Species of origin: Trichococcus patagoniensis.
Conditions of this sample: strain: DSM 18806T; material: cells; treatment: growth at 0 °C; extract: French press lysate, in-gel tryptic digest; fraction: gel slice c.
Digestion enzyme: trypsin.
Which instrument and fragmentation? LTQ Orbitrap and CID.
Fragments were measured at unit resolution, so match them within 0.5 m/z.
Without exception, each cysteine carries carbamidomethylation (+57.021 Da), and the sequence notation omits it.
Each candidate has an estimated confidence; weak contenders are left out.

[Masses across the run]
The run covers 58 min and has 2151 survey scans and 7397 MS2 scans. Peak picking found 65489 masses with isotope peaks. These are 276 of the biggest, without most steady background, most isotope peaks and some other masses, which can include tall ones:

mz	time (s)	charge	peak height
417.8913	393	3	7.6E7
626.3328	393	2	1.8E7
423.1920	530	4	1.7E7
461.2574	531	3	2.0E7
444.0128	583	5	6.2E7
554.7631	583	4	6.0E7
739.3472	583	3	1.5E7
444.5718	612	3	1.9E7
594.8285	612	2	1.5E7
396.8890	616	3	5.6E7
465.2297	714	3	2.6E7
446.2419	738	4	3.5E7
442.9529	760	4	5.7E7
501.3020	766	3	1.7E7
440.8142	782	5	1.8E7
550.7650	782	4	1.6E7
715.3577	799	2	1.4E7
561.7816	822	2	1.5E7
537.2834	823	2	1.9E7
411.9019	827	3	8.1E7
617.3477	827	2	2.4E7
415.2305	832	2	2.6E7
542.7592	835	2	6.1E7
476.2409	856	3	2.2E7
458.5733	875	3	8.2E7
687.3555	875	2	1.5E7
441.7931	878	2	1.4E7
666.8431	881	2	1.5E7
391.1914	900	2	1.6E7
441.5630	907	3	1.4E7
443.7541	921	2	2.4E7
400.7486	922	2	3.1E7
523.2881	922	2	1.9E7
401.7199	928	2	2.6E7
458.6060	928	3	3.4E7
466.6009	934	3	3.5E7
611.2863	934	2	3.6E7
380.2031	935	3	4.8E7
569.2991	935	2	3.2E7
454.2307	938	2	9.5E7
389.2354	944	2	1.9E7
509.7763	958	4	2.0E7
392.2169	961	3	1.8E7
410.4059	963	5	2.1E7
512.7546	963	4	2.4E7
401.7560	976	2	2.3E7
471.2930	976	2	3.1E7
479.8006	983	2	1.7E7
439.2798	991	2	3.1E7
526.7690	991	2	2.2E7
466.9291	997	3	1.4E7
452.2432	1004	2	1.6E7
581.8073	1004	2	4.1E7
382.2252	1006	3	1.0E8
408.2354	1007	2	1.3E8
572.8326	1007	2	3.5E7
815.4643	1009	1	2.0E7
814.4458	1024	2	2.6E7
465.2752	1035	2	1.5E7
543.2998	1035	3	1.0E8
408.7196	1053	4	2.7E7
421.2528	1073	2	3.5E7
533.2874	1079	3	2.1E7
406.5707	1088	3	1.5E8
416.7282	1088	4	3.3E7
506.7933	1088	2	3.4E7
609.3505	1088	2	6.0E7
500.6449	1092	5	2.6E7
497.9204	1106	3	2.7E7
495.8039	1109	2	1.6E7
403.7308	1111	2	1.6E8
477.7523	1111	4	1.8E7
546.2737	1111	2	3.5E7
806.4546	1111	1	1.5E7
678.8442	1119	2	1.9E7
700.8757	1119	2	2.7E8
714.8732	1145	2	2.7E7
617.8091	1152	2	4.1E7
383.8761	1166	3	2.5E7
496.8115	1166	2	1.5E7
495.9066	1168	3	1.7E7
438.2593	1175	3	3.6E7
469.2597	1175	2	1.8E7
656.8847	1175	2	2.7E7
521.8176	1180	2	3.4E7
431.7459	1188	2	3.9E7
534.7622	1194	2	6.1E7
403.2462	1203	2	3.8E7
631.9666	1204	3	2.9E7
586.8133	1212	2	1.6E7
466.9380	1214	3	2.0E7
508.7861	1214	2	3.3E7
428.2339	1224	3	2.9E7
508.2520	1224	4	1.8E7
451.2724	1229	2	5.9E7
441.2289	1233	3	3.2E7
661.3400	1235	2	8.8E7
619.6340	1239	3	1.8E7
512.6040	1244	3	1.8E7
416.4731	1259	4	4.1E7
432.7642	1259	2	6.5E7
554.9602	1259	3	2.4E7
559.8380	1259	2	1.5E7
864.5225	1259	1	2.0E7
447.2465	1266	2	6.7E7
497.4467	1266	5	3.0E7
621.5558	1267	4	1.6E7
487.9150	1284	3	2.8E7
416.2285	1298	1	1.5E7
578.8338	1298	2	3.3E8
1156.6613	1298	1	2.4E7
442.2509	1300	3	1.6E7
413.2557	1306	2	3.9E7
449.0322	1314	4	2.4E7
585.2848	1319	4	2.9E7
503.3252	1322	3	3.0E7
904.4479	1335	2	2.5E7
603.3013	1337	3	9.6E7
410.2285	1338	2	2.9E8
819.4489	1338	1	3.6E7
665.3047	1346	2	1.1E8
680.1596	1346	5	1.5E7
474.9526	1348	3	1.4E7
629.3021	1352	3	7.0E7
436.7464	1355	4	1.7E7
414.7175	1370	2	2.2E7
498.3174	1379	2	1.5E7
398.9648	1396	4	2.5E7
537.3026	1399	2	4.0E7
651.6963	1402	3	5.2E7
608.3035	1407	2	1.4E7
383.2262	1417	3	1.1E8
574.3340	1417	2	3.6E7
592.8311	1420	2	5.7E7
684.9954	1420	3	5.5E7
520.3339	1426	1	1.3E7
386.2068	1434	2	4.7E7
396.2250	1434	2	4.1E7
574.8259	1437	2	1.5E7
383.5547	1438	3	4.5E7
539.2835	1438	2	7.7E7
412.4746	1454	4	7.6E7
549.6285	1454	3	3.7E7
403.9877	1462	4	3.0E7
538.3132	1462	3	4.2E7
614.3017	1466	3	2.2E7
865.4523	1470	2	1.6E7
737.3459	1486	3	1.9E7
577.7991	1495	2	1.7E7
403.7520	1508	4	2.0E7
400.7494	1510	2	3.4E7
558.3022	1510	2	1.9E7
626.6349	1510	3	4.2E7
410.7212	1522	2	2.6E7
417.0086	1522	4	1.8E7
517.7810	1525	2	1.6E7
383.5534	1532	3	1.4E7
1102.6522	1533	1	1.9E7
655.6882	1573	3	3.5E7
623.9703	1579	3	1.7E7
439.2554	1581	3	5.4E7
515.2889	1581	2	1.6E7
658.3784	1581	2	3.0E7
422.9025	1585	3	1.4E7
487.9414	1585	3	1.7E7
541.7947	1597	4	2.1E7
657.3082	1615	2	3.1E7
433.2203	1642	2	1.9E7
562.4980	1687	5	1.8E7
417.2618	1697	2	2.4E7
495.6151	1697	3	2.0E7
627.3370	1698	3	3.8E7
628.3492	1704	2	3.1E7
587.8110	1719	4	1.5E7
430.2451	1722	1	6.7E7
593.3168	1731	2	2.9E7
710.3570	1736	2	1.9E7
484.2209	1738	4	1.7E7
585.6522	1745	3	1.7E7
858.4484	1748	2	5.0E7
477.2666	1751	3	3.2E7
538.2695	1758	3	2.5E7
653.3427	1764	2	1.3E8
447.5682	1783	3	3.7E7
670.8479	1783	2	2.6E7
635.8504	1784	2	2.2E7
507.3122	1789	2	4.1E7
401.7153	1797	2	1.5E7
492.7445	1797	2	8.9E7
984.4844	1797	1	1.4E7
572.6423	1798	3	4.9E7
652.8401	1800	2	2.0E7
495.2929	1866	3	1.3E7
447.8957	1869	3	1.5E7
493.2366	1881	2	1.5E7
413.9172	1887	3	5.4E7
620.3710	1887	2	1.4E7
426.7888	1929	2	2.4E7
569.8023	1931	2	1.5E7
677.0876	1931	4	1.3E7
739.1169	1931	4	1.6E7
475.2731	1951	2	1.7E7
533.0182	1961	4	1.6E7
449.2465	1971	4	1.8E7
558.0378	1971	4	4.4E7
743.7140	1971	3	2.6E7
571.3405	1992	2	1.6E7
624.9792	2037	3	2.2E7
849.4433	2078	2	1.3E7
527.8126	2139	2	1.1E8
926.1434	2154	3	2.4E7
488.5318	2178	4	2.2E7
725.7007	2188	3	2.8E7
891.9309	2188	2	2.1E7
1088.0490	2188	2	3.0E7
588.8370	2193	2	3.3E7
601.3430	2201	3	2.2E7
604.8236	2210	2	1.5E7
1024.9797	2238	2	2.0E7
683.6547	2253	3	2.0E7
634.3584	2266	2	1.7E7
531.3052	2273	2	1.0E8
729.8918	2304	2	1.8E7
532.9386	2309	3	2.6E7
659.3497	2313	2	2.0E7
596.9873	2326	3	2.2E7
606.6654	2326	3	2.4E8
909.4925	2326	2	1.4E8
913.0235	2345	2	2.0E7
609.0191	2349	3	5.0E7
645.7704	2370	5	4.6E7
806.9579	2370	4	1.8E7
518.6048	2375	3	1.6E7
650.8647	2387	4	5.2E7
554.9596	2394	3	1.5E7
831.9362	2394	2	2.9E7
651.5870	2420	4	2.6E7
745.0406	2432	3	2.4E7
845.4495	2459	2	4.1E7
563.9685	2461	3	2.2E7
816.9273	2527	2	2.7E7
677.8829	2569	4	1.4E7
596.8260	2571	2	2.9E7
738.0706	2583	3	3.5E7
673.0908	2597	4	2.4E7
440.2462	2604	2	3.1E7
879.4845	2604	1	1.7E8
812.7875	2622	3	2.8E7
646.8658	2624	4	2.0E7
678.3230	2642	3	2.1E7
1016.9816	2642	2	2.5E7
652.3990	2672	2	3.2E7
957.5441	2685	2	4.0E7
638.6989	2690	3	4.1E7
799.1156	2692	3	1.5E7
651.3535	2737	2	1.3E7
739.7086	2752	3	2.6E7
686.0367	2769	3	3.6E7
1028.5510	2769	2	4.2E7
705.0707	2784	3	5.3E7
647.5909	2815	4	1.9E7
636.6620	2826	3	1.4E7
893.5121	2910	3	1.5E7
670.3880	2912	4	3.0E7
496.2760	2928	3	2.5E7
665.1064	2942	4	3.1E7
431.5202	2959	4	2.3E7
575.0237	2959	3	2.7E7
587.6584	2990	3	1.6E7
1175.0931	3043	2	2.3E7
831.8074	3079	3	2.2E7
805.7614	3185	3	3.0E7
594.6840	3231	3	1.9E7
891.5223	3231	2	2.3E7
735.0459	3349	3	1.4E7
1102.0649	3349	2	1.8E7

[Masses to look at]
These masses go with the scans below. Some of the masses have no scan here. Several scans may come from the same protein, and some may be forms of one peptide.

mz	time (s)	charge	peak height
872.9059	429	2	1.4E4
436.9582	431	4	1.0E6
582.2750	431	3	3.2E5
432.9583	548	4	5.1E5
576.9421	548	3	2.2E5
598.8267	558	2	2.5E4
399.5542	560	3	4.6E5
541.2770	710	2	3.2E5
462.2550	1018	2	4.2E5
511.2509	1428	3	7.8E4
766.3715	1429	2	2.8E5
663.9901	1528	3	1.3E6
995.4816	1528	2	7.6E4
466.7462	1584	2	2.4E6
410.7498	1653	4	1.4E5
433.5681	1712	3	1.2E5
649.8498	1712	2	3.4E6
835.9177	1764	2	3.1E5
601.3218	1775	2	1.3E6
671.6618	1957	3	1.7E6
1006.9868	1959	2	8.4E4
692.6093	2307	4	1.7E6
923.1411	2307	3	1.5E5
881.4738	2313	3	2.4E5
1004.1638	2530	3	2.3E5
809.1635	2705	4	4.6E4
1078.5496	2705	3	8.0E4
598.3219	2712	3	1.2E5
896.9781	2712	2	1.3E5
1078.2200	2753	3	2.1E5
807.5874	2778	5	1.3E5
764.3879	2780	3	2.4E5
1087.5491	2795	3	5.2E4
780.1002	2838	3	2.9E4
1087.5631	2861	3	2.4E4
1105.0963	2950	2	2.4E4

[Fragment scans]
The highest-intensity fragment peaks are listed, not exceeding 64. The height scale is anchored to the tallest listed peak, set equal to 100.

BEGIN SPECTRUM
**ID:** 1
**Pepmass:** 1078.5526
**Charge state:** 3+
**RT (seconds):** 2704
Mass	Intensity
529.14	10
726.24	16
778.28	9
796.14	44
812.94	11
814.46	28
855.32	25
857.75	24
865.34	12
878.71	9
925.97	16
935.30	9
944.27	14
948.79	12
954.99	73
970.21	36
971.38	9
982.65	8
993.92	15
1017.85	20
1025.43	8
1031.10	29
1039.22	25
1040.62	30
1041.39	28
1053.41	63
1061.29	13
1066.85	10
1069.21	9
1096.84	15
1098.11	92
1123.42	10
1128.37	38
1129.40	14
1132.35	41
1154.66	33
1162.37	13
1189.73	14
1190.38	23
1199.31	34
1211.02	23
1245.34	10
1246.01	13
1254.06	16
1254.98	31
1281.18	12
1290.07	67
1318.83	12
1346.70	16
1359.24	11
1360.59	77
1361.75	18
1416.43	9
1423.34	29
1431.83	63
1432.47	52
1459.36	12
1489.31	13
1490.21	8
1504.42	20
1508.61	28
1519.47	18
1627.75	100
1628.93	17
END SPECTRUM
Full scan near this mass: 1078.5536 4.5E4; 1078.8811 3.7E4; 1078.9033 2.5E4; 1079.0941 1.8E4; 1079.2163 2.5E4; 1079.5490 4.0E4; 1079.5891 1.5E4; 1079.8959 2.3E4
Peptide candidates:
* AALDPESELLN[Deamidated]DHLPIGTFASADEAPAVAVAK, 95%
Matched peaks: y8 at 726.24; y9 at 855.32; y18^2 at 857.75; b16^2 at 865.34; b18-H2O^2 at 935.30; b18^2 at 944.27; y28^3 at 954.99; y10 at 970.21; y10 M+1 at 971.38; b19^2 at 1017.85; b10 at 1039.22; y21^2 at 1040.62; b20^2 at 1053.41; b21^2 at 1096.84; y22^2 at 1098.11; b22-H2O^2 at 1123.42; y12 at 1128.37; y12 M+1 at 1129.40; b22^2 at 1132.35; y23^2 at 1154.66; b23^2 at 1190.38; y13 at 1199.31; y24^2 at 1211.02; b24^2 at 1254.98; b25^2 at 1290.07; y26^2 at 1318.83; y14 at 1346.70; y28^2 at 1431.83; b29^2 at 1459.36; y16 at 1504.42; b30^2 at 1508.61; b14 at 1519.47

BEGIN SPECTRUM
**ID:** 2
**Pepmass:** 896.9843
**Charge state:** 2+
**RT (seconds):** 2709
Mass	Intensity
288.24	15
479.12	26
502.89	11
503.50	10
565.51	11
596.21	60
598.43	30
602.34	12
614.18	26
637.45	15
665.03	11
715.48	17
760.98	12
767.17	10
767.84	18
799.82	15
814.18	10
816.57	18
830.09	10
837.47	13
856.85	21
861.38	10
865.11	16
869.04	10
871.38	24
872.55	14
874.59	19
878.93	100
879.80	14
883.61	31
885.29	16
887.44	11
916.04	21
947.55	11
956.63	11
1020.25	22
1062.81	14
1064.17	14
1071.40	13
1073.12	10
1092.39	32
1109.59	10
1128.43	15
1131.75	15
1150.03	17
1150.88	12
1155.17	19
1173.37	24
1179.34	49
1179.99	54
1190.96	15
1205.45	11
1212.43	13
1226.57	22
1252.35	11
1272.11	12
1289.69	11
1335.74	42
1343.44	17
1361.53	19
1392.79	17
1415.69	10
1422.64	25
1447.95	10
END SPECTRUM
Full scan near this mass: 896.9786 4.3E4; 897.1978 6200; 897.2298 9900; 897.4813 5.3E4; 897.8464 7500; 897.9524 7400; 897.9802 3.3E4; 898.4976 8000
Peptide candidates:
* ELGASGVSFETIVASGIR, 99%
Matched peaks: y2 at 288.24; b7-H2O at 596.21; y6 at 602.34; b7 at 614.18; y7 at 715.48; y8 at 816.57; y10 at 1092.39; b12-H2O at 1173.37; y11 at 1179.34; y13 at 1335.74; b14-H2O at 1343.44; b14 at 1361.53; y14 at 1422.64

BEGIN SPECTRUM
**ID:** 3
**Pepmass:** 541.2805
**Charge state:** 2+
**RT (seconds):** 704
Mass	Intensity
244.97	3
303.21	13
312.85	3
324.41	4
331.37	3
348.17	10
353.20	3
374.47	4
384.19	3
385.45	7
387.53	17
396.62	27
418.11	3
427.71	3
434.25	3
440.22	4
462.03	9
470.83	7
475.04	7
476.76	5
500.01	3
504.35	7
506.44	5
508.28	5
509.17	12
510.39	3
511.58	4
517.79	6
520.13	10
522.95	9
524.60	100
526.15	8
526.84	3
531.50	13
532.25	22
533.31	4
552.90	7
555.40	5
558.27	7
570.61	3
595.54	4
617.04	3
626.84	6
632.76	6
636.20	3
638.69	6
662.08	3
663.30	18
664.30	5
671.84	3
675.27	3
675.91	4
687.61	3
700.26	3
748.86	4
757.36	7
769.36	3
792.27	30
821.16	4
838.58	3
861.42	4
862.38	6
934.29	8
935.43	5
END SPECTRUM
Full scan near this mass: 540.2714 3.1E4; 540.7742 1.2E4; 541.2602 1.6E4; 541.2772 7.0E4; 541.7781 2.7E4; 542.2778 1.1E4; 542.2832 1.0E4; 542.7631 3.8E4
Peptide candidates:
* SAMPHGVASPK, 99%
Matched peaks: y3 at 331.37; y7^2 at 348.17; b4 at 387.53; b5 at 524.60; p-H2O^2 at 532.25; y8 at 792.27; b9 at 838.58

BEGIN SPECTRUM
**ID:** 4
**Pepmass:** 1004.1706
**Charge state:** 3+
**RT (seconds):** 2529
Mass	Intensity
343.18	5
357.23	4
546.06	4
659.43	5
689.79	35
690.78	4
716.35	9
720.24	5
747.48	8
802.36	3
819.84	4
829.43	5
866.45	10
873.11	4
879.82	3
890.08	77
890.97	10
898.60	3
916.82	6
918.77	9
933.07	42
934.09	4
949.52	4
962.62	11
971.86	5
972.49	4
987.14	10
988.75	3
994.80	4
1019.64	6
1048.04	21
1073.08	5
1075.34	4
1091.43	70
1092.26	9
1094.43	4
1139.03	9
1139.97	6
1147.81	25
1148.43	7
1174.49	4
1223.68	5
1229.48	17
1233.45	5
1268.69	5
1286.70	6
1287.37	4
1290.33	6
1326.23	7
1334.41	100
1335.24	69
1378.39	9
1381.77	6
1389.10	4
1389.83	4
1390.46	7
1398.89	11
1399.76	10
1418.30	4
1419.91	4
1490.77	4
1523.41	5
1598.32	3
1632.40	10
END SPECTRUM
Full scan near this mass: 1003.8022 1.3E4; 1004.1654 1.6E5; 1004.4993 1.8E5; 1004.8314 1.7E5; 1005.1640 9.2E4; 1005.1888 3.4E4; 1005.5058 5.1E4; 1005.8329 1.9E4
Peptide candidates:
* NVEPLYLSGNSSQQDPHAWLDISNGIR, 99%
Matched peaks: y5 at 546.06; y12^2 at 689.79; b6 at 716.35; y15-H2O^2 at 866.45; y24^3 at 890.08; y16^2 at 918.77; y25^3 at 933.07; y17^2 at 962.62; y19^2 at 1048.04; y20^2 at 1091.43; y21-H2O^2 at 1139.03; y21^2 at 1147.81; b11 at 1174.49; y22^2 at 1229.48; y24^2 at 1334.41; y12 at 1378.39; y25^2 at 1398.89; b15 at 1632.40

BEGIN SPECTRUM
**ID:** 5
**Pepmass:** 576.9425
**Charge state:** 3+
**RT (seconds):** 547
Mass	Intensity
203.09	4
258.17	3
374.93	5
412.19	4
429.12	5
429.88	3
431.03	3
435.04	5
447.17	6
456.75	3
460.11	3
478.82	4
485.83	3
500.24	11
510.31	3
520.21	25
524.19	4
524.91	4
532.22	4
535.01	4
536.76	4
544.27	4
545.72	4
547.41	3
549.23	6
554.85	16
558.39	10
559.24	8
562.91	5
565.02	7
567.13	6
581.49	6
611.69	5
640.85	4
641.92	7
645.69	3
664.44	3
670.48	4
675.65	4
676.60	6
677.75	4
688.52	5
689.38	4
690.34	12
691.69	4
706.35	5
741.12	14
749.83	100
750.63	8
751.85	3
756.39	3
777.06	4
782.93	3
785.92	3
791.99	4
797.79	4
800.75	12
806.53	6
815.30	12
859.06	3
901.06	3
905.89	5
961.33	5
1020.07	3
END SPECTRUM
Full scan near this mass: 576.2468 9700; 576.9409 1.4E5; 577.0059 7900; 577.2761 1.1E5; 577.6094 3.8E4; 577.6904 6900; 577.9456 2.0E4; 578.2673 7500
Peptide candidates:
* VMSEKDSENKAAYEK, 99%
Matched peaks: a2 at 203.09; y2-H2O at 258.17; y7^2 at 412.19; b4 at 447.17; y13^3 at 500.24; y4 at 510.31; y9^2 at 520.21; b5-NH3 at 558.39; y11^2 at 641.92; b6 at 690.34; y12^2 at 706.35; y13-H2O^2 at 741.12; y13^2 at 749.83; y14^2 at 815.30

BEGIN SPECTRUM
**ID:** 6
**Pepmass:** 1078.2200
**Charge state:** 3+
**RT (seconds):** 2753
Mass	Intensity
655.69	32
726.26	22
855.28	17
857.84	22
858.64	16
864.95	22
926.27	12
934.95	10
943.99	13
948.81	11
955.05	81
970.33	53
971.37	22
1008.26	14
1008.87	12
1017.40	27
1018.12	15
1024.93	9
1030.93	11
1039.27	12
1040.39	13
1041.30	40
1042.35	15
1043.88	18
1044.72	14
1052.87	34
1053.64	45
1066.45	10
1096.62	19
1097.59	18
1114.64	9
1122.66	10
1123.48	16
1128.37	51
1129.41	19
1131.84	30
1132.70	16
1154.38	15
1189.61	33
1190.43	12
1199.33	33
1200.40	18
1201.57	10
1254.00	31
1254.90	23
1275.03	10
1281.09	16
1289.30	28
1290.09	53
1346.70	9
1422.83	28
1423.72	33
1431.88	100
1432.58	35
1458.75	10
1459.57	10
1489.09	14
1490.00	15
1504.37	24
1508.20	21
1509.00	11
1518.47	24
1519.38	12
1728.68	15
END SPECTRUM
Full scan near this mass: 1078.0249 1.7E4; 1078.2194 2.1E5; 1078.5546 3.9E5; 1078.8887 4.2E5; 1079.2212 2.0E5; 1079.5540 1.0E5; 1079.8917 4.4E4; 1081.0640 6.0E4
Relative to scan 1, the neutral mass is about 1.00 Da lighter. The peaks in common include scan 1's y13, y14, y16, y18^2, y21^2, y23^2, y28^2 and y28^3.
Peptide candidates:
* AALDPESELLNDHLPIGTFASADEAPAVAVAK, 99%
Matched peaks: y20^3 at 655.69; y8 at 726.26; y9 at 855.28; y18^2 at 857.84; b16^2 at 864.95; b9 at 926.27; b18-H2O^2 at 934.95; b18^2 at 943.99; y28^3 at 955.05; y10 at 970.33; y10 M+1 at 971.37; b19-H2O^2 at 1008.26; b19^2 at 1017.40; y30^3 at 1030.93; b10 at 1039.27; y21^2 at 1040.39; y11 at 1041.30; y11 M+1 at 1042.35; b20-H2O^2 at 1043.88; b20^2 at 1052.87; b21^2 at 1096.62; y12 at 1128.37; y12 M+1 at 1129.41; b22^2 at 1131.84; y23^2 at 1154.38; b23^2 at 1189.61; y13 at 1199.33; y13 M+1 at 1200.40; b24^2 at 1254.00; y25^2 at 1275.03; b25^2 at 1290.09; y14 at 1346.70; y28^2 at 1431.88; b29^2 at 1458.75; y29^2 at 1489.09; y16 at 1504.37; b30^2 at 1508.20; b14 at 1518.47; b14 M+1 at 1519.38; b16 at 1728.68

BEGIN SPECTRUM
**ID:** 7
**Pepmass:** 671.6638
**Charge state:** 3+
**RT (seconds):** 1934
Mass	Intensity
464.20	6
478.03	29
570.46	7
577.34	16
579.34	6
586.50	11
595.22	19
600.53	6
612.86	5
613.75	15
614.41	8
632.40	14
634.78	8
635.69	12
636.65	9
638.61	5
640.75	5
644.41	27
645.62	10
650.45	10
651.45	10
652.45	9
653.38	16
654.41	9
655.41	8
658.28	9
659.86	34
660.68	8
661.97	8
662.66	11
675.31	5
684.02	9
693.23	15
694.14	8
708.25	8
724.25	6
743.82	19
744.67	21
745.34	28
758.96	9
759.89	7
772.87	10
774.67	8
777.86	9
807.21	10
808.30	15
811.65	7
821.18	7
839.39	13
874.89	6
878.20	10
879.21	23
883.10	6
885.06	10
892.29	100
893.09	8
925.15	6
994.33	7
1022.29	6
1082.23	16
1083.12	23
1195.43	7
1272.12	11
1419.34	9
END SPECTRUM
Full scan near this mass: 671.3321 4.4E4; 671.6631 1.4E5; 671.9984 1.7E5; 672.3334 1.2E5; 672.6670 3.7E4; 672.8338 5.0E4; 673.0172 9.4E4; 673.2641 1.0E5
Peptide candidates:
* QTPAEALKDGYDFVPM[Oxidation]SK, 99%
Matched peaks: y4 or b9^2 at 478.03; y5 at 577.34; b7-H2O at 693.23; b7-H2O M+1 at 694.14; y12^2 at 708.25; y6 at 724.25; y13^2 at 743.82; y7 or b8 at 839.39; y16^2 at 892.29

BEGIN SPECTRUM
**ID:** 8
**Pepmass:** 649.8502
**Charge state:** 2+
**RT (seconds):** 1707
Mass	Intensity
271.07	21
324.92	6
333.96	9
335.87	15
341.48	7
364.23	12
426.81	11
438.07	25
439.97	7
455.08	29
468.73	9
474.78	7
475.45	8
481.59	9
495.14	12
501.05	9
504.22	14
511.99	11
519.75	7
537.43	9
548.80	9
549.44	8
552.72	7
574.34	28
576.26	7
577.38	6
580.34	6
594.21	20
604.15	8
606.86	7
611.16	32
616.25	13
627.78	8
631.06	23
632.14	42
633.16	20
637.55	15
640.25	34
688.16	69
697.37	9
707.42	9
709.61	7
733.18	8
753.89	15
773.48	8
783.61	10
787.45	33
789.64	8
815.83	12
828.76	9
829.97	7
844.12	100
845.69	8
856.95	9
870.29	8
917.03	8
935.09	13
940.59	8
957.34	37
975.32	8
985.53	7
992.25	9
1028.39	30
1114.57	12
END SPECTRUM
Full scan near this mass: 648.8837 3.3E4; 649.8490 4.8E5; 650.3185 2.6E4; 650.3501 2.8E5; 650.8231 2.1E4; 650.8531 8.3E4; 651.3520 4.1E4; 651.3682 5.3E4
Peptide candidates:
* GNVALGVNPLGCK, 99%
Matched peaks: b3 at 271.07; b4-NH3 at 324.92; y3 at 364.23; b5-NH3 at 438.07; b5 at 455.08; b6-NH3 at 495.14; b6 at 511.99; y5 at 574.34; b7-NH3 at 594.21; b7 at 611.16; y6 at 688.16; y7 at 787.45; y8 at 844.12; y9 at 957.34; b11-NH3 at 975.32; b11 at 992.25; y10 at 1028.39

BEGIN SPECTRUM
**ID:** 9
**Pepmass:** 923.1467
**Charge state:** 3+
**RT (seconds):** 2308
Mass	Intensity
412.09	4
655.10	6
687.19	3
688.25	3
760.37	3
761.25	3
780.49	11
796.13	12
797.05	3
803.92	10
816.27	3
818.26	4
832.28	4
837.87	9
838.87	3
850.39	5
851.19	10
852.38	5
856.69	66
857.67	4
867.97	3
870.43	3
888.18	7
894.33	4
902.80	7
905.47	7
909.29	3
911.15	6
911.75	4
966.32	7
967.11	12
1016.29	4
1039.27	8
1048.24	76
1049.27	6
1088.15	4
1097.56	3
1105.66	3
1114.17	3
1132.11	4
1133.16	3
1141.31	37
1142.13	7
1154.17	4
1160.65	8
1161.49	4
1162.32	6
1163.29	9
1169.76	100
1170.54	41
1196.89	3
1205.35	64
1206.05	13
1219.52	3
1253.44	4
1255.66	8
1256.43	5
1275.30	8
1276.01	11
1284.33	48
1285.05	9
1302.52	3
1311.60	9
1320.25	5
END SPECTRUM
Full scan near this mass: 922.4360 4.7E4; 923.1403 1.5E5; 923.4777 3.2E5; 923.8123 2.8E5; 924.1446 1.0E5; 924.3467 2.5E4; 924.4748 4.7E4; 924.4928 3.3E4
Peptide candidates:
* SLGTAGWYNNIAFREAAEKEDLIAK, 99%
Matched peaks: y13^2 at 760.37; y20^3 at 780.49; y14^2 at 796.13; y21^3 at 803.92; y22^3 at 837.87; y23^3 at 856.69; y18^2 at 1048.24; y19^2 at 1141.31; y20-H2O^2 or b11-NH3 at 1160.65; y20^2 at 1169.76; y21^2 at 1205.35; y22^2 at 1255.66; b23^2 at 1276.01; y23^2 at 1284.33; b24^2 at 1311.60

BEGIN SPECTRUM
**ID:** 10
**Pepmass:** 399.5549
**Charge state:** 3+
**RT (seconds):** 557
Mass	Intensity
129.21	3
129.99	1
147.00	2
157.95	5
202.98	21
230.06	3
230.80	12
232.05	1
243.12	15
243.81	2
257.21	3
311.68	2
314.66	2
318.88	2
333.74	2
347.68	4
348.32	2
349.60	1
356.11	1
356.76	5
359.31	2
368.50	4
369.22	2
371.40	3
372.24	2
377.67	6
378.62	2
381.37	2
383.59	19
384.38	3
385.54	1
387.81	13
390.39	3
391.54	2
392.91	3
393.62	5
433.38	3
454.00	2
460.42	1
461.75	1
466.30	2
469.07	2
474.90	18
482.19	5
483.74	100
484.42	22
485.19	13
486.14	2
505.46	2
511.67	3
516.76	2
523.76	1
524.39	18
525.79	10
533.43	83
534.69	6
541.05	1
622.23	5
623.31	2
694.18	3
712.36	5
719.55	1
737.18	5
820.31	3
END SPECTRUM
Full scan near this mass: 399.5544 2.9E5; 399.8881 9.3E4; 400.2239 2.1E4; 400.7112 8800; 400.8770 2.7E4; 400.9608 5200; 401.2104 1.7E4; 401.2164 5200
Peptide candidates:
* MVTKDHPQIK, 99%
Matched peaks: a2 at 202.98; b2 or b4^2 at 230.80; y4^2 or y2-NH3 at 243.12; y5^2 at 311.68; b6^2 at 356.76; y6^2 at 369.22; y3 at 387.81; y7^2 at 433.38; b8^2 at 469.07; y8-H2O^2 at 474.90; y8^2 at 483.74; y9-H2O^2 at 524.39; b9^2 at 525.79; y9^2 at 533.43; y5 at 622.23; y5 M+1 at 623.31; b6-H2O at 694.18; b6 at 712.36; y6 at 737.18

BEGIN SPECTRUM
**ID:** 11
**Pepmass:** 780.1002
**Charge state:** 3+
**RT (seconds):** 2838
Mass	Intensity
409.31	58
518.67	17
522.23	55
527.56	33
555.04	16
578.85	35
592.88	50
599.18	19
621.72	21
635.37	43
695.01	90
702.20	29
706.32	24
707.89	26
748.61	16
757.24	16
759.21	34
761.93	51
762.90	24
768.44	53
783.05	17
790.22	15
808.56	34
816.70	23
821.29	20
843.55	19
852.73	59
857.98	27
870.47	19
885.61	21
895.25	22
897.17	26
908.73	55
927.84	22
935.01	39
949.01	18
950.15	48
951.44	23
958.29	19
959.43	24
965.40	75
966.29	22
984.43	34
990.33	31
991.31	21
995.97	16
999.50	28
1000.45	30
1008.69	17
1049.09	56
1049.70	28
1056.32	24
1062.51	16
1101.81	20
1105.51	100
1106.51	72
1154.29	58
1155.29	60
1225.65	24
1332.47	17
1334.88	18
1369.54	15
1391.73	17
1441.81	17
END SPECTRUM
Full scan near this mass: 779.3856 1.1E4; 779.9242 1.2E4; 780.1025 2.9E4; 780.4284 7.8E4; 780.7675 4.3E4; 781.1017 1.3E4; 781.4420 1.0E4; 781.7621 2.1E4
Peptide candidates:
* KIVEEKGLSSLGFEDALLSFR, 99%
Matched peaks: y3 at 409.31; y4 at 522.23; b11^2 at 592.88; b5 at 599.18; b12^2 at 621.72; y5 at 635.37; b13^2 at 695.01; y6 at 706.32; b14^2 at 759.21; b15^2 at 816.70; y7 at 821.29; b16-H2O^2 at 843.55; b16^2 at 852.73; y16^2 at 870.47; b17^2 at 908.73; y17^2 at 935.01; y8 at 950.15; b18^2 at 965.40; b9 at 984.43; y18^2 at 999.50; y19^2 at 1049.09; y20^2 at 1105.51; y10 at 1154.29; y13 at 1441.81

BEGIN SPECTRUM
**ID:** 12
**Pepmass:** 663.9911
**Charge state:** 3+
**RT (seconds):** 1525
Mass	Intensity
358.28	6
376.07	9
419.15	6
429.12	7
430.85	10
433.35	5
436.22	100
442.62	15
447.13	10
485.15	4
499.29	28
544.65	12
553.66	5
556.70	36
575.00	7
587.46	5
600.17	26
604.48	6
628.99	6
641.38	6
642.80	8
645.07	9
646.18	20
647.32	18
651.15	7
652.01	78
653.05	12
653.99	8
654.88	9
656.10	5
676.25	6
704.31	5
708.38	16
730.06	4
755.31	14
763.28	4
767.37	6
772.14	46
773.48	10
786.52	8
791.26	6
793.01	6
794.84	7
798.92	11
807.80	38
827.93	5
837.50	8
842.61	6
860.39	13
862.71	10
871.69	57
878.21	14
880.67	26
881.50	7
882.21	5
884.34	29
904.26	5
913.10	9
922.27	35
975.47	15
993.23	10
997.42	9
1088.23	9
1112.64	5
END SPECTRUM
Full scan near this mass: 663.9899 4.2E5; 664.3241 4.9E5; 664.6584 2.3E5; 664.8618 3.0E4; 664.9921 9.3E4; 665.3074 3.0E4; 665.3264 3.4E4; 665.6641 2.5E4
Peptide candidates:
* LRPDSWELDSDTQAQTK, 99%
Matched peaks: y3 at 376.07; y4-H2O at 429.12; b7^2 at 442.62; y4 at 447.13; b8^2 at 499.29; y10-H2O^2 at 544.65; y10^2 at 553.66; b9^2 at 556.70; b10^2 at 600.17; y6 at 676.25; b12^2 at 708.38; b6 at 755.31; b13-H2O^2 at 763.28; b13^2 at 772.14; y7 at 791.26; b14-H2O^2 at 798.92; b14^2 at 807.80; b15^2 at 871.69; y8 at 878.21; b7 at 884.34; b16^2 at 922.27; y9 at 993.23; b8 at 997.42

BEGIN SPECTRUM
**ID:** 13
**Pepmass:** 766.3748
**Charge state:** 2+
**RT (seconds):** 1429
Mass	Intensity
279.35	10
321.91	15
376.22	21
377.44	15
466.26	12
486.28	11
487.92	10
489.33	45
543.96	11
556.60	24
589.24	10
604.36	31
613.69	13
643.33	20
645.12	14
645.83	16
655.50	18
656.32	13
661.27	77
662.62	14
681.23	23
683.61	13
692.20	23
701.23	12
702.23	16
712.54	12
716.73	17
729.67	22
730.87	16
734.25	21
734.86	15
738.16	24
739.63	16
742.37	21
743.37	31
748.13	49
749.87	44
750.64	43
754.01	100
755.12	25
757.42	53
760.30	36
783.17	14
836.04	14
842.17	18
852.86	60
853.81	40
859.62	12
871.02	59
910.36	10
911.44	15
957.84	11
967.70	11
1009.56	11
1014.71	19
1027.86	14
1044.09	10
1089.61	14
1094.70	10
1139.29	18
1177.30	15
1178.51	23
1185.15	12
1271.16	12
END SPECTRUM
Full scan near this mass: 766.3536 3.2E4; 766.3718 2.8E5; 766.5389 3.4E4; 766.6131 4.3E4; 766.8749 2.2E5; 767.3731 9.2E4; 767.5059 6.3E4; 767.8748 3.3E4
Peptide candidates:
* ELSDNNVVGDINSR, 99%
Matched peaks: y3 at 376.22; y4 at 489.33; y5 at 604.36; y6-H2O at 643.33; a6 or y12^2 at 645.12; y6 at 661.27; y7-H2O at 742.37; p-H2O^2 at 757.42; y7 at 760.30; y8 at 859.62; b9-H2O at 910.36; b9-NH3 at 911.44

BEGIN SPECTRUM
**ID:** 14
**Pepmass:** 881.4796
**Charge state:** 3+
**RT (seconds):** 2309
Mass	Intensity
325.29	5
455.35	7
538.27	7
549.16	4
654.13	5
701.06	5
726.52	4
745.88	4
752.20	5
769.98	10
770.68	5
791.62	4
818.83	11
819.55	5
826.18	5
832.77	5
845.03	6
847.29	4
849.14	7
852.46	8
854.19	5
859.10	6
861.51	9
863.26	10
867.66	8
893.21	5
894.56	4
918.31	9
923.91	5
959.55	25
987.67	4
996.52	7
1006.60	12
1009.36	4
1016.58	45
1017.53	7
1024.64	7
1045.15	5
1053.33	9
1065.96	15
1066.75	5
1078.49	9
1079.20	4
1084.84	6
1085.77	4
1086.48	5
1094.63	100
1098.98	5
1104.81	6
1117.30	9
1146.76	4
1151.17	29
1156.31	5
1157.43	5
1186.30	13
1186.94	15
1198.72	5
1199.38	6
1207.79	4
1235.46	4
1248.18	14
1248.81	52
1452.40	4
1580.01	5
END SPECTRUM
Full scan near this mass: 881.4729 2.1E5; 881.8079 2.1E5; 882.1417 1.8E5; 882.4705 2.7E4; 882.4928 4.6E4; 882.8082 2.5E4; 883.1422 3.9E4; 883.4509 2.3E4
Peptide candidates:
* GNVALGVNPLGCKQEVLNQIEYVK, 99%
Matched peaks: b5 at 455.35; y4 at 538.27; y12^2 at 745.88; b16^2 or y22-H2O^3 at 818.83; y13^2 at 826.18; y16^2 at 959.55; b19^2 at 996.52; y8 at 1006.60; y17^2 at 1016.58; b20^2 at 1053.33; y18^2 at 1065.96; y19^2 at 1094.63; y20^2 at 1151.17; y21^2 at 1186.94; b22^2 at 1199.38; b23^2 at 1248.81

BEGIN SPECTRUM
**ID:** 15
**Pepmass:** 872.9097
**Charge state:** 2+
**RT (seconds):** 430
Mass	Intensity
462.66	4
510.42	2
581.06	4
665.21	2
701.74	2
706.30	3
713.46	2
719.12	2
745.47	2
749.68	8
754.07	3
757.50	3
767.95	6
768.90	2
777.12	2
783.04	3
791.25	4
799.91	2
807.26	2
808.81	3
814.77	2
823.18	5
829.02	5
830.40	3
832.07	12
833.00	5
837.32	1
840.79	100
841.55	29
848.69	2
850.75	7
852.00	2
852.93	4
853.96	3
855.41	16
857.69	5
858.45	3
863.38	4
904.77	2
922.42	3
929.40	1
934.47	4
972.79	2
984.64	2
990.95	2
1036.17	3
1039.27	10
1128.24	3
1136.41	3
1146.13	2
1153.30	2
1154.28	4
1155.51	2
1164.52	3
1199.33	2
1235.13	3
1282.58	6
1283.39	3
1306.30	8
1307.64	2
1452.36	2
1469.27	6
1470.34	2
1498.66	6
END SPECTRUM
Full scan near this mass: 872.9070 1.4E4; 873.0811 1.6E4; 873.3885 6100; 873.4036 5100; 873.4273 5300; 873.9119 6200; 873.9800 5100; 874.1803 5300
Peptide candidates:
* VM[Oxidation]SEKDSENKAAYEK, 99%
Matched peaks: y5 at 581.06; y13^2 at 749.68; b9 at 1036.17; y9 at 1039.27; y10 at 1154.28; b12 at 1306.30

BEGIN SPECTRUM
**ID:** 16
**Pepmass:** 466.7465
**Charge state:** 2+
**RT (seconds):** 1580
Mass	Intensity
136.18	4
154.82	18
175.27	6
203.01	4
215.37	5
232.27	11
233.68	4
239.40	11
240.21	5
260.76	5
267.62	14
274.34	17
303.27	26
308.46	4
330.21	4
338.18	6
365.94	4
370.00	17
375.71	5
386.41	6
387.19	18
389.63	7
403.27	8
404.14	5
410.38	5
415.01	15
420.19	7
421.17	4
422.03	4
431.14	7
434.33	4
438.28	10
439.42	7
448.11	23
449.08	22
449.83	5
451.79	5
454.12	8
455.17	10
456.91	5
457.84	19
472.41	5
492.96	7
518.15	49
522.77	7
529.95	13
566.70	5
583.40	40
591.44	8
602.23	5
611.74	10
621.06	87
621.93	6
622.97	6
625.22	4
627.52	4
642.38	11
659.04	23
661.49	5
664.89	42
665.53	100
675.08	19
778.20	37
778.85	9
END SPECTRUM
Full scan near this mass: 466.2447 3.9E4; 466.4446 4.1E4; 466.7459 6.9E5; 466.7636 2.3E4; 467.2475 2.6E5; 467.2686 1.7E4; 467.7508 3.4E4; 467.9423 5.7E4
Peptide candidates:
* GPIFDEVR, 99%
Matched peaks: b2 at 154.82; y3 at 403.27; b4 at 415.01; y7^2 at 438.28; p-H2O^2 at 457.84; y4 at 518.15; b5 at 529.95; b6 at 659.04; y5 at 664.89; y6 at 778.20

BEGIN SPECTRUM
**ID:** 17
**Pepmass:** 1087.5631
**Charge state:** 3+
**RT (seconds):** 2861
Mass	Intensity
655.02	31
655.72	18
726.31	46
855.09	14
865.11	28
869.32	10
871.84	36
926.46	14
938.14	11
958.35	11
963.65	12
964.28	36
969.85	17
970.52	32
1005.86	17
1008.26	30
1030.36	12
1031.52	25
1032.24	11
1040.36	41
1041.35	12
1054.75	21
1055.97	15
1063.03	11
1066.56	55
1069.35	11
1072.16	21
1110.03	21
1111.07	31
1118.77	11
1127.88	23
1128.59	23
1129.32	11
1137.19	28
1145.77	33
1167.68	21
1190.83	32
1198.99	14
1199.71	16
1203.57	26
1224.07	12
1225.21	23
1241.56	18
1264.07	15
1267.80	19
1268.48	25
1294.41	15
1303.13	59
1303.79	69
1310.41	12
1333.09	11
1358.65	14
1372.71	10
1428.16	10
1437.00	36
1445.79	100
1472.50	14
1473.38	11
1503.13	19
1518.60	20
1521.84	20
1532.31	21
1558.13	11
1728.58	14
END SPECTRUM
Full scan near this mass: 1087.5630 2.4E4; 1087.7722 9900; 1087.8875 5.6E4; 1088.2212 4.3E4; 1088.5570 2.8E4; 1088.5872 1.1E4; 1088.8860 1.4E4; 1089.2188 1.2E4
Against scan 6, this peptide measures about 28.03 Da heavier. The peaks in common include that scan's b9, b14, b16, b16^2, y8, y10, y12 and y13. Shifted by that mass, divided by the ion's charge: that scan's b19^2 to 1031.52, b22^2 to 1145.77, b23^2 to 1203.57, b25^2 to 1303.79, b29^2 to 1472.50.
Peptide candidates:
* AALDPESELLNDHLPIGT[Formyl]FASADEAPAVAVAK, 85%
* something unlisted, 15%
Matched peaks: y7 at 655.02; y8 at 726.31; b16^2 at 865.11; y18^2 at 871.84; b9 at 926.46; y28^3 at 964.28; y10 at 970.52; b19^2 at 1031.52; y30^3 at 1040.36; y21^2 at 1054.75; y12 at 1128.59; b22-H2O^2 at 1137.19; b22^2 at 1145.77; y13 at 1199.71; b23^2 at 1203.57; b12 at 1268.48; b25^2 at 1303.79; y26^2 at 1333.09; b28-H2O^2 at 1428.16; b28^2 at 1437.00; y28^2 at 1445.79; b29^2 at 1472.50; y29^2 at 1503.13; b14 at 1518.60; b31^2 at 1558.13; b16 at 1728.58

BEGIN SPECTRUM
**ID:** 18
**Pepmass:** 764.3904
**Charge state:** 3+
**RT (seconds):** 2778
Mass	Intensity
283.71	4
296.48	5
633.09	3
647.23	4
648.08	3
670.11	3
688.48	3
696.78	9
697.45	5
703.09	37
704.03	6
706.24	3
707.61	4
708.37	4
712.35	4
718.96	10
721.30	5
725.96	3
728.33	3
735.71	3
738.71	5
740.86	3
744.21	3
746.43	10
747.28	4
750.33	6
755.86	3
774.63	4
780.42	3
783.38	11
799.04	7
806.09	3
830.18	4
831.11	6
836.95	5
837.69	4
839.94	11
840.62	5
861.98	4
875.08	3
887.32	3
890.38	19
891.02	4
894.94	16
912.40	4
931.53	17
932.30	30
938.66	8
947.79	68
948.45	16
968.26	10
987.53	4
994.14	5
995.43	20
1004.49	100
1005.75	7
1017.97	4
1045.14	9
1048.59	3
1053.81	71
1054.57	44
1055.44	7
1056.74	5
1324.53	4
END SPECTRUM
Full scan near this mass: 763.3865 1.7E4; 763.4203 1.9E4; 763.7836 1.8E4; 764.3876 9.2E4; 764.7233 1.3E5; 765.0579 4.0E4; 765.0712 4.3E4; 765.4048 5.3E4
Peptide candidates:
* AIVIDTLEQEETEIDKMASR, 90%
Matched peaks: y18^3 at 703.09; y12^2 at 718.96; y13^2 at 783.38; y14^2 at 839.94; y15^2 at 890.38; y8-H2O at 931.53; y16^2 at 947.79; y17-H2O^2 at 995.43; y17^2 at 1004.49; y18-H2O^2 at 1045.14; y18^2 at 1053.81

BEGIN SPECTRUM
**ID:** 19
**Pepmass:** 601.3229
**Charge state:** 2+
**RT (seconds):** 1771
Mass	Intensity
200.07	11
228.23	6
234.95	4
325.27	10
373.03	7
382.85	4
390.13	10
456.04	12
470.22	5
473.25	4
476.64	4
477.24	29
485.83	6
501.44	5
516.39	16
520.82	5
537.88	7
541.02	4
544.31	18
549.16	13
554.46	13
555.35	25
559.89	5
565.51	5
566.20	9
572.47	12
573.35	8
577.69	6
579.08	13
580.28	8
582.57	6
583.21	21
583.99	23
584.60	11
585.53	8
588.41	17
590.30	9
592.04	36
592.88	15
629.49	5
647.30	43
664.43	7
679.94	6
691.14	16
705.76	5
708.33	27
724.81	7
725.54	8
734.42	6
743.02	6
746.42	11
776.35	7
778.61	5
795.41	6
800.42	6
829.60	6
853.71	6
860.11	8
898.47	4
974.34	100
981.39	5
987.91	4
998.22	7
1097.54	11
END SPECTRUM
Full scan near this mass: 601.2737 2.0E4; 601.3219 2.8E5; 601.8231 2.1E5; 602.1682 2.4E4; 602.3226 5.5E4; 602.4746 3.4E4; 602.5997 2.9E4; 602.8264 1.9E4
Peptide candidates:
* NINNVGISWGK, 99%
Matched peaks: a2 at 200.07; b2 at 228.23; y3 at 390.13; b4 at 456.04; y4 at 477.24; y10^2 at 544.31; b5 at 555.35; y5 at 590.30; p-H2O^2 at 592.04; y6 at 647.30; b7-NH3 at 708.33; y7 at 746.42; b8-NH3 at 795.41; y9 at 974.34; b9-NH3 at 981.39

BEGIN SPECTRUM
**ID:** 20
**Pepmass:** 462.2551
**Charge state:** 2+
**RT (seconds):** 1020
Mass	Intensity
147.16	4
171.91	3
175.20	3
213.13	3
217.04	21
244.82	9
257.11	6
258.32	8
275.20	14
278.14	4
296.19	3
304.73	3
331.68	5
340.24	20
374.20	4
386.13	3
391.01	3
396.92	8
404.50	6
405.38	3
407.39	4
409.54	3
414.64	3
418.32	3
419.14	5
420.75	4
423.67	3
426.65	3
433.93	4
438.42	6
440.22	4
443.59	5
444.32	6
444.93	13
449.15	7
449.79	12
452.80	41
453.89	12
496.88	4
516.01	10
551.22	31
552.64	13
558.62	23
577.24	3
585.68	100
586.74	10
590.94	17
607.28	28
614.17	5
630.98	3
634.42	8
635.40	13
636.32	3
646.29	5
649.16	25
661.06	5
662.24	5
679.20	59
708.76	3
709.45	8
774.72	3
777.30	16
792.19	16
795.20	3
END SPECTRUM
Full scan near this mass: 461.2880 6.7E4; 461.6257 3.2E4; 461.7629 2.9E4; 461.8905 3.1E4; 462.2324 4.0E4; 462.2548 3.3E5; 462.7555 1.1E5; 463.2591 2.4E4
Peptide candidates:
* MLKFEQK, 99%
Matched peaks: a2 at 217.04; b2 at 244.82; y2 at 275.20; y5^2 at 340.24; y3-H2O at 386.13; y6^2 at 396.92; p-H2O^2 at 452.80; y4 at 551.22; b5 at 649.16; y5 at 679.20; b6 at 777.30; y6 at 792.19

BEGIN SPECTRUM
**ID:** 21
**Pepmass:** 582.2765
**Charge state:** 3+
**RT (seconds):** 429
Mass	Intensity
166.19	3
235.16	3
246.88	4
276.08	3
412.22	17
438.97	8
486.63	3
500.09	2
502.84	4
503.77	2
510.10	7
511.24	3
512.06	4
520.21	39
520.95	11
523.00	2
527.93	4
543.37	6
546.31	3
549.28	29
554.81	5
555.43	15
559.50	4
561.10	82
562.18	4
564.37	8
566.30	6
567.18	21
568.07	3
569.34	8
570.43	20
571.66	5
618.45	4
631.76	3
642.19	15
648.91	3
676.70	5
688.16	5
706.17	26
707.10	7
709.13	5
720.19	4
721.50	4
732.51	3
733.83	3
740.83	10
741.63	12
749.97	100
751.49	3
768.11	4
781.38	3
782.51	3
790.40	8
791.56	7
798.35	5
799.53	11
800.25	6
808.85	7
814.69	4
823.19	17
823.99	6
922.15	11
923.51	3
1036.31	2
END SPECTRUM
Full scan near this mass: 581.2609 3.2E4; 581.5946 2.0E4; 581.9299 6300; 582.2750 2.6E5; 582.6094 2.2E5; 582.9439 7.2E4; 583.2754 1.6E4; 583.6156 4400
Compared with scan 5, the neutral mass is about 16.00 Da heavier. Shared peaks include that scan's y4, y7^2, y9^2, y11^2 and y13^2.
Peptide candidates:
* VM[Oxidation]SEKDSENKAAYEK, 99%
Matched peaks: b2 at 246.88; y2 at 276.08; y7^2 at 412.22; y3 at 438.97; y4 at 510.10; y9^2 at 520.21; y14^3 at 549.28; y11^2 at 642.19; b6-H2O at 688.16; b6 or y12^2 at 706.17; y6 at 709.13; y13-H2O^2 at 740.83; y13^2 at 749.97; b14^2 at 799.53; y7 or y14^2 at 823.19; b8 at 922.15; b9 at 1036.31

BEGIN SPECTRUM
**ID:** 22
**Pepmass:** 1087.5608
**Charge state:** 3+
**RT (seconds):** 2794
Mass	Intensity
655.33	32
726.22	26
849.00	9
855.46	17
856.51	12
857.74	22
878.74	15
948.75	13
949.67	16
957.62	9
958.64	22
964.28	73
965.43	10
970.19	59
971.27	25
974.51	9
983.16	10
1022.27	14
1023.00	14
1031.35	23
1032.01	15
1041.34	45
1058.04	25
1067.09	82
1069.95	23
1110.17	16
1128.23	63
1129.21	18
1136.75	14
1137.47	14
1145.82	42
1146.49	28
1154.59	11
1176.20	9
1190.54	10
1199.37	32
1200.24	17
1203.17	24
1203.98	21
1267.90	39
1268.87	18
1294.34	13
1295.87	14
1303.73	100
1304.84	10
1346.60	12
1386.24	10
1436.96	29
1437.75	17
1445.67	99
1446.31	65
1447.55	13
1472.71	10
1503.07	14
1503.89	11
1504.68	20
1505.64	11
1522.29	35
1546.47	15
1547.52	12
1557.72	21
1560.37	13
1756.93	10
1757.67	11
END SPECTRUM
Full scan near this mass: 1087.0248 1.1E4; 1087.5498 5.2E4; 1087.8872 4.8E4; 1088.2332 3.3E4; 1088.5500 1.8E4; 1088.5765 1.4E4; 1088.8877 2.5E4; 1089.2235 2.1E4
The same precursor as scan 17. A modification may sit on another residue here, which would move the fragments between the two sites. Recurring here: that scan's y7, y8, y10, y12, y13, y28^2, y28^3 and y29^2.
Peptide candidates:
* AALDPES[Formyl]ELLNDHLPIGTFASADEAPAVAVAK, 65%
* something unlisted, 35%
Matched peaks: y7 at 655.33; y8 at 726.22; y9 at 855.46; y18^2 at 857.74; b16^2 at 878.74; b18-H2O^2 at 948.75; b18^2 at 957.62; y28^3 at 964.28; y10 at 970.19; y10 M+1 at 971.27; y20^2 at 983.16; b19-H2O^2 at 1022.27; b19^2 or y21-H2O^2 at 1031.35; y11 at 1041.34; b20^2 at 1067.09; b21^2 or y12-H2O at 1110.17; y12 at 1128.23; y12 M+1 at 1129.21; b22^2 at 1145.82; y13 at 1199.37; y13 M+1 at 1200.24; b24^2 at 1267.90; b25-H2O^2 at 1294.34; b25^2 at 1303.73; y14 at 1346.60; y28^2 at 1445.67; b29^2 at 1472.71; y29^2 at 1503.07; y16 at 1504.68; y16 M+1 at 1505.64; b30^2 at 1522.29; b14 at 1546.47; b14 M+1 at 1547.52; b31^2 at 1557.72

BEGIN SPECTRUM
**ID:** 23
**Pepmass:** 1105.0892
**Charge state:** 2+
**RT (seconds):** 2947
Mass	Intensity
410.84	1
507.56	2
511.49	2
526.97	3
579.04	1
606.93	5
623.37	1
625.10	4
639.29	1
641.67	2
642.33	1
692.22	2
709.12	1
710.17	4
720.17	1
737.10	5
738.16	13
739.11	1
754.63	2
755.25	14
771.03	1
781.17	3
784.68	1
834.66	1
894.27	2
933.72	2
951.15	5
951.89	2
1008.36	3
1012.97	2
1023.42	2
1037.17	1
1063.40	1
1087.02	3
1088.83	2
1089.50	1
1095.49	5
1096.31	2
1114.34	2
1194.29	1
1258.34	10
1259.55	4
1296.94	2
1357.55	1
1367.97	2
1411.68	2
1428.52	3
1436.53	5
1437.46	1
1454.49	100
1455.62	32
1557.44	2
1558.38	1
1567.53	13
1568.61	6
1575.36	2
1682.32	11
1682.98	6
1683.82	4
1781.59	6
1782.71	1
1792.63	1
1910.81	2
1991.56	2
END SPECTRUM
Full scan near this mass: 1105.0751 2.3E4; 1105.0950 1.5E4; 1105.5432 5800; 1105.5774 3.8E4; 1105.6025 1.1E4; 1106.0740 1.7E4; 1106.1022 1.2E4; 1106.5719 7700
Peptide candidates:
* LANEVDLPVYSNLFTDSIAK, 90%
Matched peaks: b5 at 526.97; b6-NH3 at 625.10; b7-H2O at 737.10; b7-NH3 at 738.16; b7-NH3 M+1 at 739.11; b7 at 755.25; y7 at 781.17; b9 at 951.15; y9 at 1008.36; y10 at 1095.49; b10 at 1114.34; y11 at 1258.34; b13-NH3 at 1411.68; b13 at 1428.52; y13-H2O at 1436.53; y13 at 1454.49; y13 M+1 at 1455.62; y14 at 1567.53; y14 M+1 at 1568.61; b14 at 1575.36; y16 at 1781.59; y16 M+1 at 1782.71; y17 at 1910.81

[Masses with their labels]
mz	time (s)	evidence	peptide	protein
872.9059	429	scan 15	VM[Oxidation]SEKDSENKAAYEK	Iron/zinc/copper transport system substrate-binding protein (A0A2T5IMT8)
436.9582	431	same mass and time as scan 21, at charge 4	VM[Oxidation]SEKDSENKAAYEK	Iron/zinc/copper transport system substrate-binding protein (A0A2T5IMT8)
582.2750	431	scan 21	VM[Oxidation]SEKDSENKAAYEK	Iron/zinc/copper transport system substrate-binding protein (A0A2T5IMT8)
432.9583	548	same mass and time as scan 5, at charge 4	VMSEKDSENKAAYEK	Iron/zinc/copper transport system substrate-binding protein (A0A2T5IMT8)
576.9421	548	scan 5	VMSEKDSENKAAYEK	Iron/zinc/copper transport system substrate-binding protein (A0A2T5IMT8)
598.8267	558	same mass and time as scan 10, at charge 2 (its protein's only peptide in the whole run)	MVTKDHPQIK	thiI (rests on one peptide)
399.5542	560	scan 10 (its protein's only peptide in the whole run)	MVTKDHPQIK	thiI (rests on one peptide)
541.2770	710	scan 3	SAMPHGVASPK	Xaa-Pro aminopeptidase (A0A2T5IKI3)
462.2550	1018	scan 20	MLKFEQK	trans-2-enoyl-CoA reductase (NAD(+)) (A0A2T5IEH6)
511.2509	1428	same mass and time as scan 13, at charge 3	ELSDNNVVGDINSR	DNA-binding transcriptional regulator LsrR (DeoR family) (A0A2T5IJE7)
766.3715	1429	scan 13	ELSDNNVVGDINSR	DNA-binding transcriptional regulator LsrR (DeoR family) (A0A2T5IJE7)
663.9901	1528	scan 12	LRPDSWELDSDTQAQTK	trans-2-enoyl-CoA reductase (NAD(+)) (A0A2T5IEH6)
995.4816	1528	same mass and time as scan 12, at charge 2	LRPDSWELDSDTQAQTK	trans-2-enoyl-CoA reductase (NAD(+)) (A0A2T5IEH6)
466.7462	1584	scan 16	GPIFDEVR	Xaa-Pro aminopeptidase (A0A2T5IKI3)
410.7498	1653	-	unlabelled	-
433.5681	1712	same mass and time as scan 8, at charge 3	GNVALGVNPLGCK	trans-2-enoyl-CoA reductase (NAD(+)) (A0A2T5IEH6)
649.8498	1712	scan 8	GNVALGVNPLGCK	trans-2-enoyl-CoA reductase (NAD(+)) (A0A2T5IEH6)
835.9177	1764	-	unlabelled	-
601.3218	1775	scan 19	NINNVGISWGK	DNA-binding transcriptional regulator LsrR (DeoR family) (A0A2T5IJE7)
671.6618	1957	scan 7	QTPAEALKDGYDFVPM[Oxidation]SK	Carbon starvation protein CstA (A0A2T5I9I1)
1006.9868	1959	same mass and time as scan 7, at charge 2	QTPAEALKDGYDFVPM[Oxidation]SK	Carbon starvation protein CstA (A0A2T5I9I1)
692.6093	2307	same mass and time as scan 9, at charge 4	SLGTAGWYNNIAFREAAEKEDLIAK	trans-2-enoyl-CoA reductase (NAD(+)) (A0A2T5IEH6)
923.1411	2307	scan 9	SLGTAGWYNNIAFREAAEKEDLIAK	trans-2-enoyl-CoA reductase (NAD(+)) (A0A2T5IEH6)
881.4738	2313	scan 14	GNVALGVNPLGCKQEVLNQIEYVK	trans-2-enoyl-CoA reductase (NAD(+)) (A0A2T5IEH6)
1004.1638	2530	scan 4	NVEPLYLSGNSSQQDPHAWLDISNGIR	Iron/zinc/copper transport system substrate-binding protein (A0A2T5IMT8)
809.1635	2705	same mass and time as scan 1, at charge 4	AALDPESELLN[Deamidated]DHLPIGTFASADEAPAVAVAK	Carbon starvation protein CstA (A0A2T5I9I1)
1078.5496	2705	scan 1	AALDPESELLN[Deamidated]DHLPIGTFASADEAPAVAVAK	Carbon starvation protein CstA (A0A2T5I9I1)
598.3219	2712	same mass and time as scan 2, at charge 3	ELGASGVSFETIVASGIR	Xaa-Pro aminopeptidase (A0A2T5IKI3)
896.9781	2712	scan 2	ELGASGVSFETIVASGIR	Xaa-Pro aminopeptidase (A0A2T5IKI3)
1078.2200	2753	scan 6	AALDPESELLNDHLPIGTFASADEAPAVAVAK	Carbon starvation protein CstA (A0A2T5I9I1)
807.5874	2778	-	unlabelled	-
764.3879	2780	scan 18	AIVIDTLEQEETEIDKMASR	DNA-binding transcriptional regulator LsrR (DeoR family) (A0A2T5IJE7)
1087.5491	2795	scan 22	AALDPES[Formyl]ELLNDHLPIGTFASADEAPAVAVAK (uncertain)	Carbon starvation protein CstA (A0A2T5I9I1), if the peptide is right
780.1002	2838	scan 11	KIVEEKGLSSLGFEDALLSFR	Xaa-Pro aminopeptidase (A0A2T5IKI3)
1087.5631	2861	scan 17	AALDPESELLNDHLPIGT[Formyl]FASADEAPAVAVAK	Carbon starvation protein CstA (A0A2T5I9I1)
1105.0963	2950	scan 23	LANEVDLPVYSNLFTDSIAK	Iron/zinc/copper transport system substrate-binding protein (A0A2T5IMT8)

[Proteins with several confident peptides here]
- Scans 1, 6, 7 and 17: 2 peptides of Carbon starvation protein CstA (C8U37_12813, A0A2T5I9I1). These scans cover residues 33-50 and 470-501 of its 501 residues. Scan 22 may belong here too.
- Scans 2, 3, 11 and 16: 4 peptides of Xaa-Pro aminopeptidase (C8U37_10998, A0A2T5IKI3). These scans cover residues 73-101 and 173-201 of its 353 residues.
- Scans 4, 5, 15, 21 and 23: 3 peptides of Iron/zinc/copper transport system substrate-binding protein (C8U37_10532, A0A2T5IMT8). These scans cover residues 128-154, 162-176 and 270-289 of its 314 residues.
- Scans 8, 9, 12, 14 and 20: 5 peptides of trans-2-enoyl-CoA reductase (NAD(+)) (C8U37_11826, A0A2T5IEH6). These scans cover residues 1-7, 10-33, 83-107 and 331-347 of its 398 residues.
- Scans 13, 18 and 19: 3 peptides of DNA-binding transcriptional regulator LsrR (DeoR family) (C8U37_11149, A0A2T5IJE7). These scans cover residues 77-96, 108-118 and 231-244 of its 313 residues.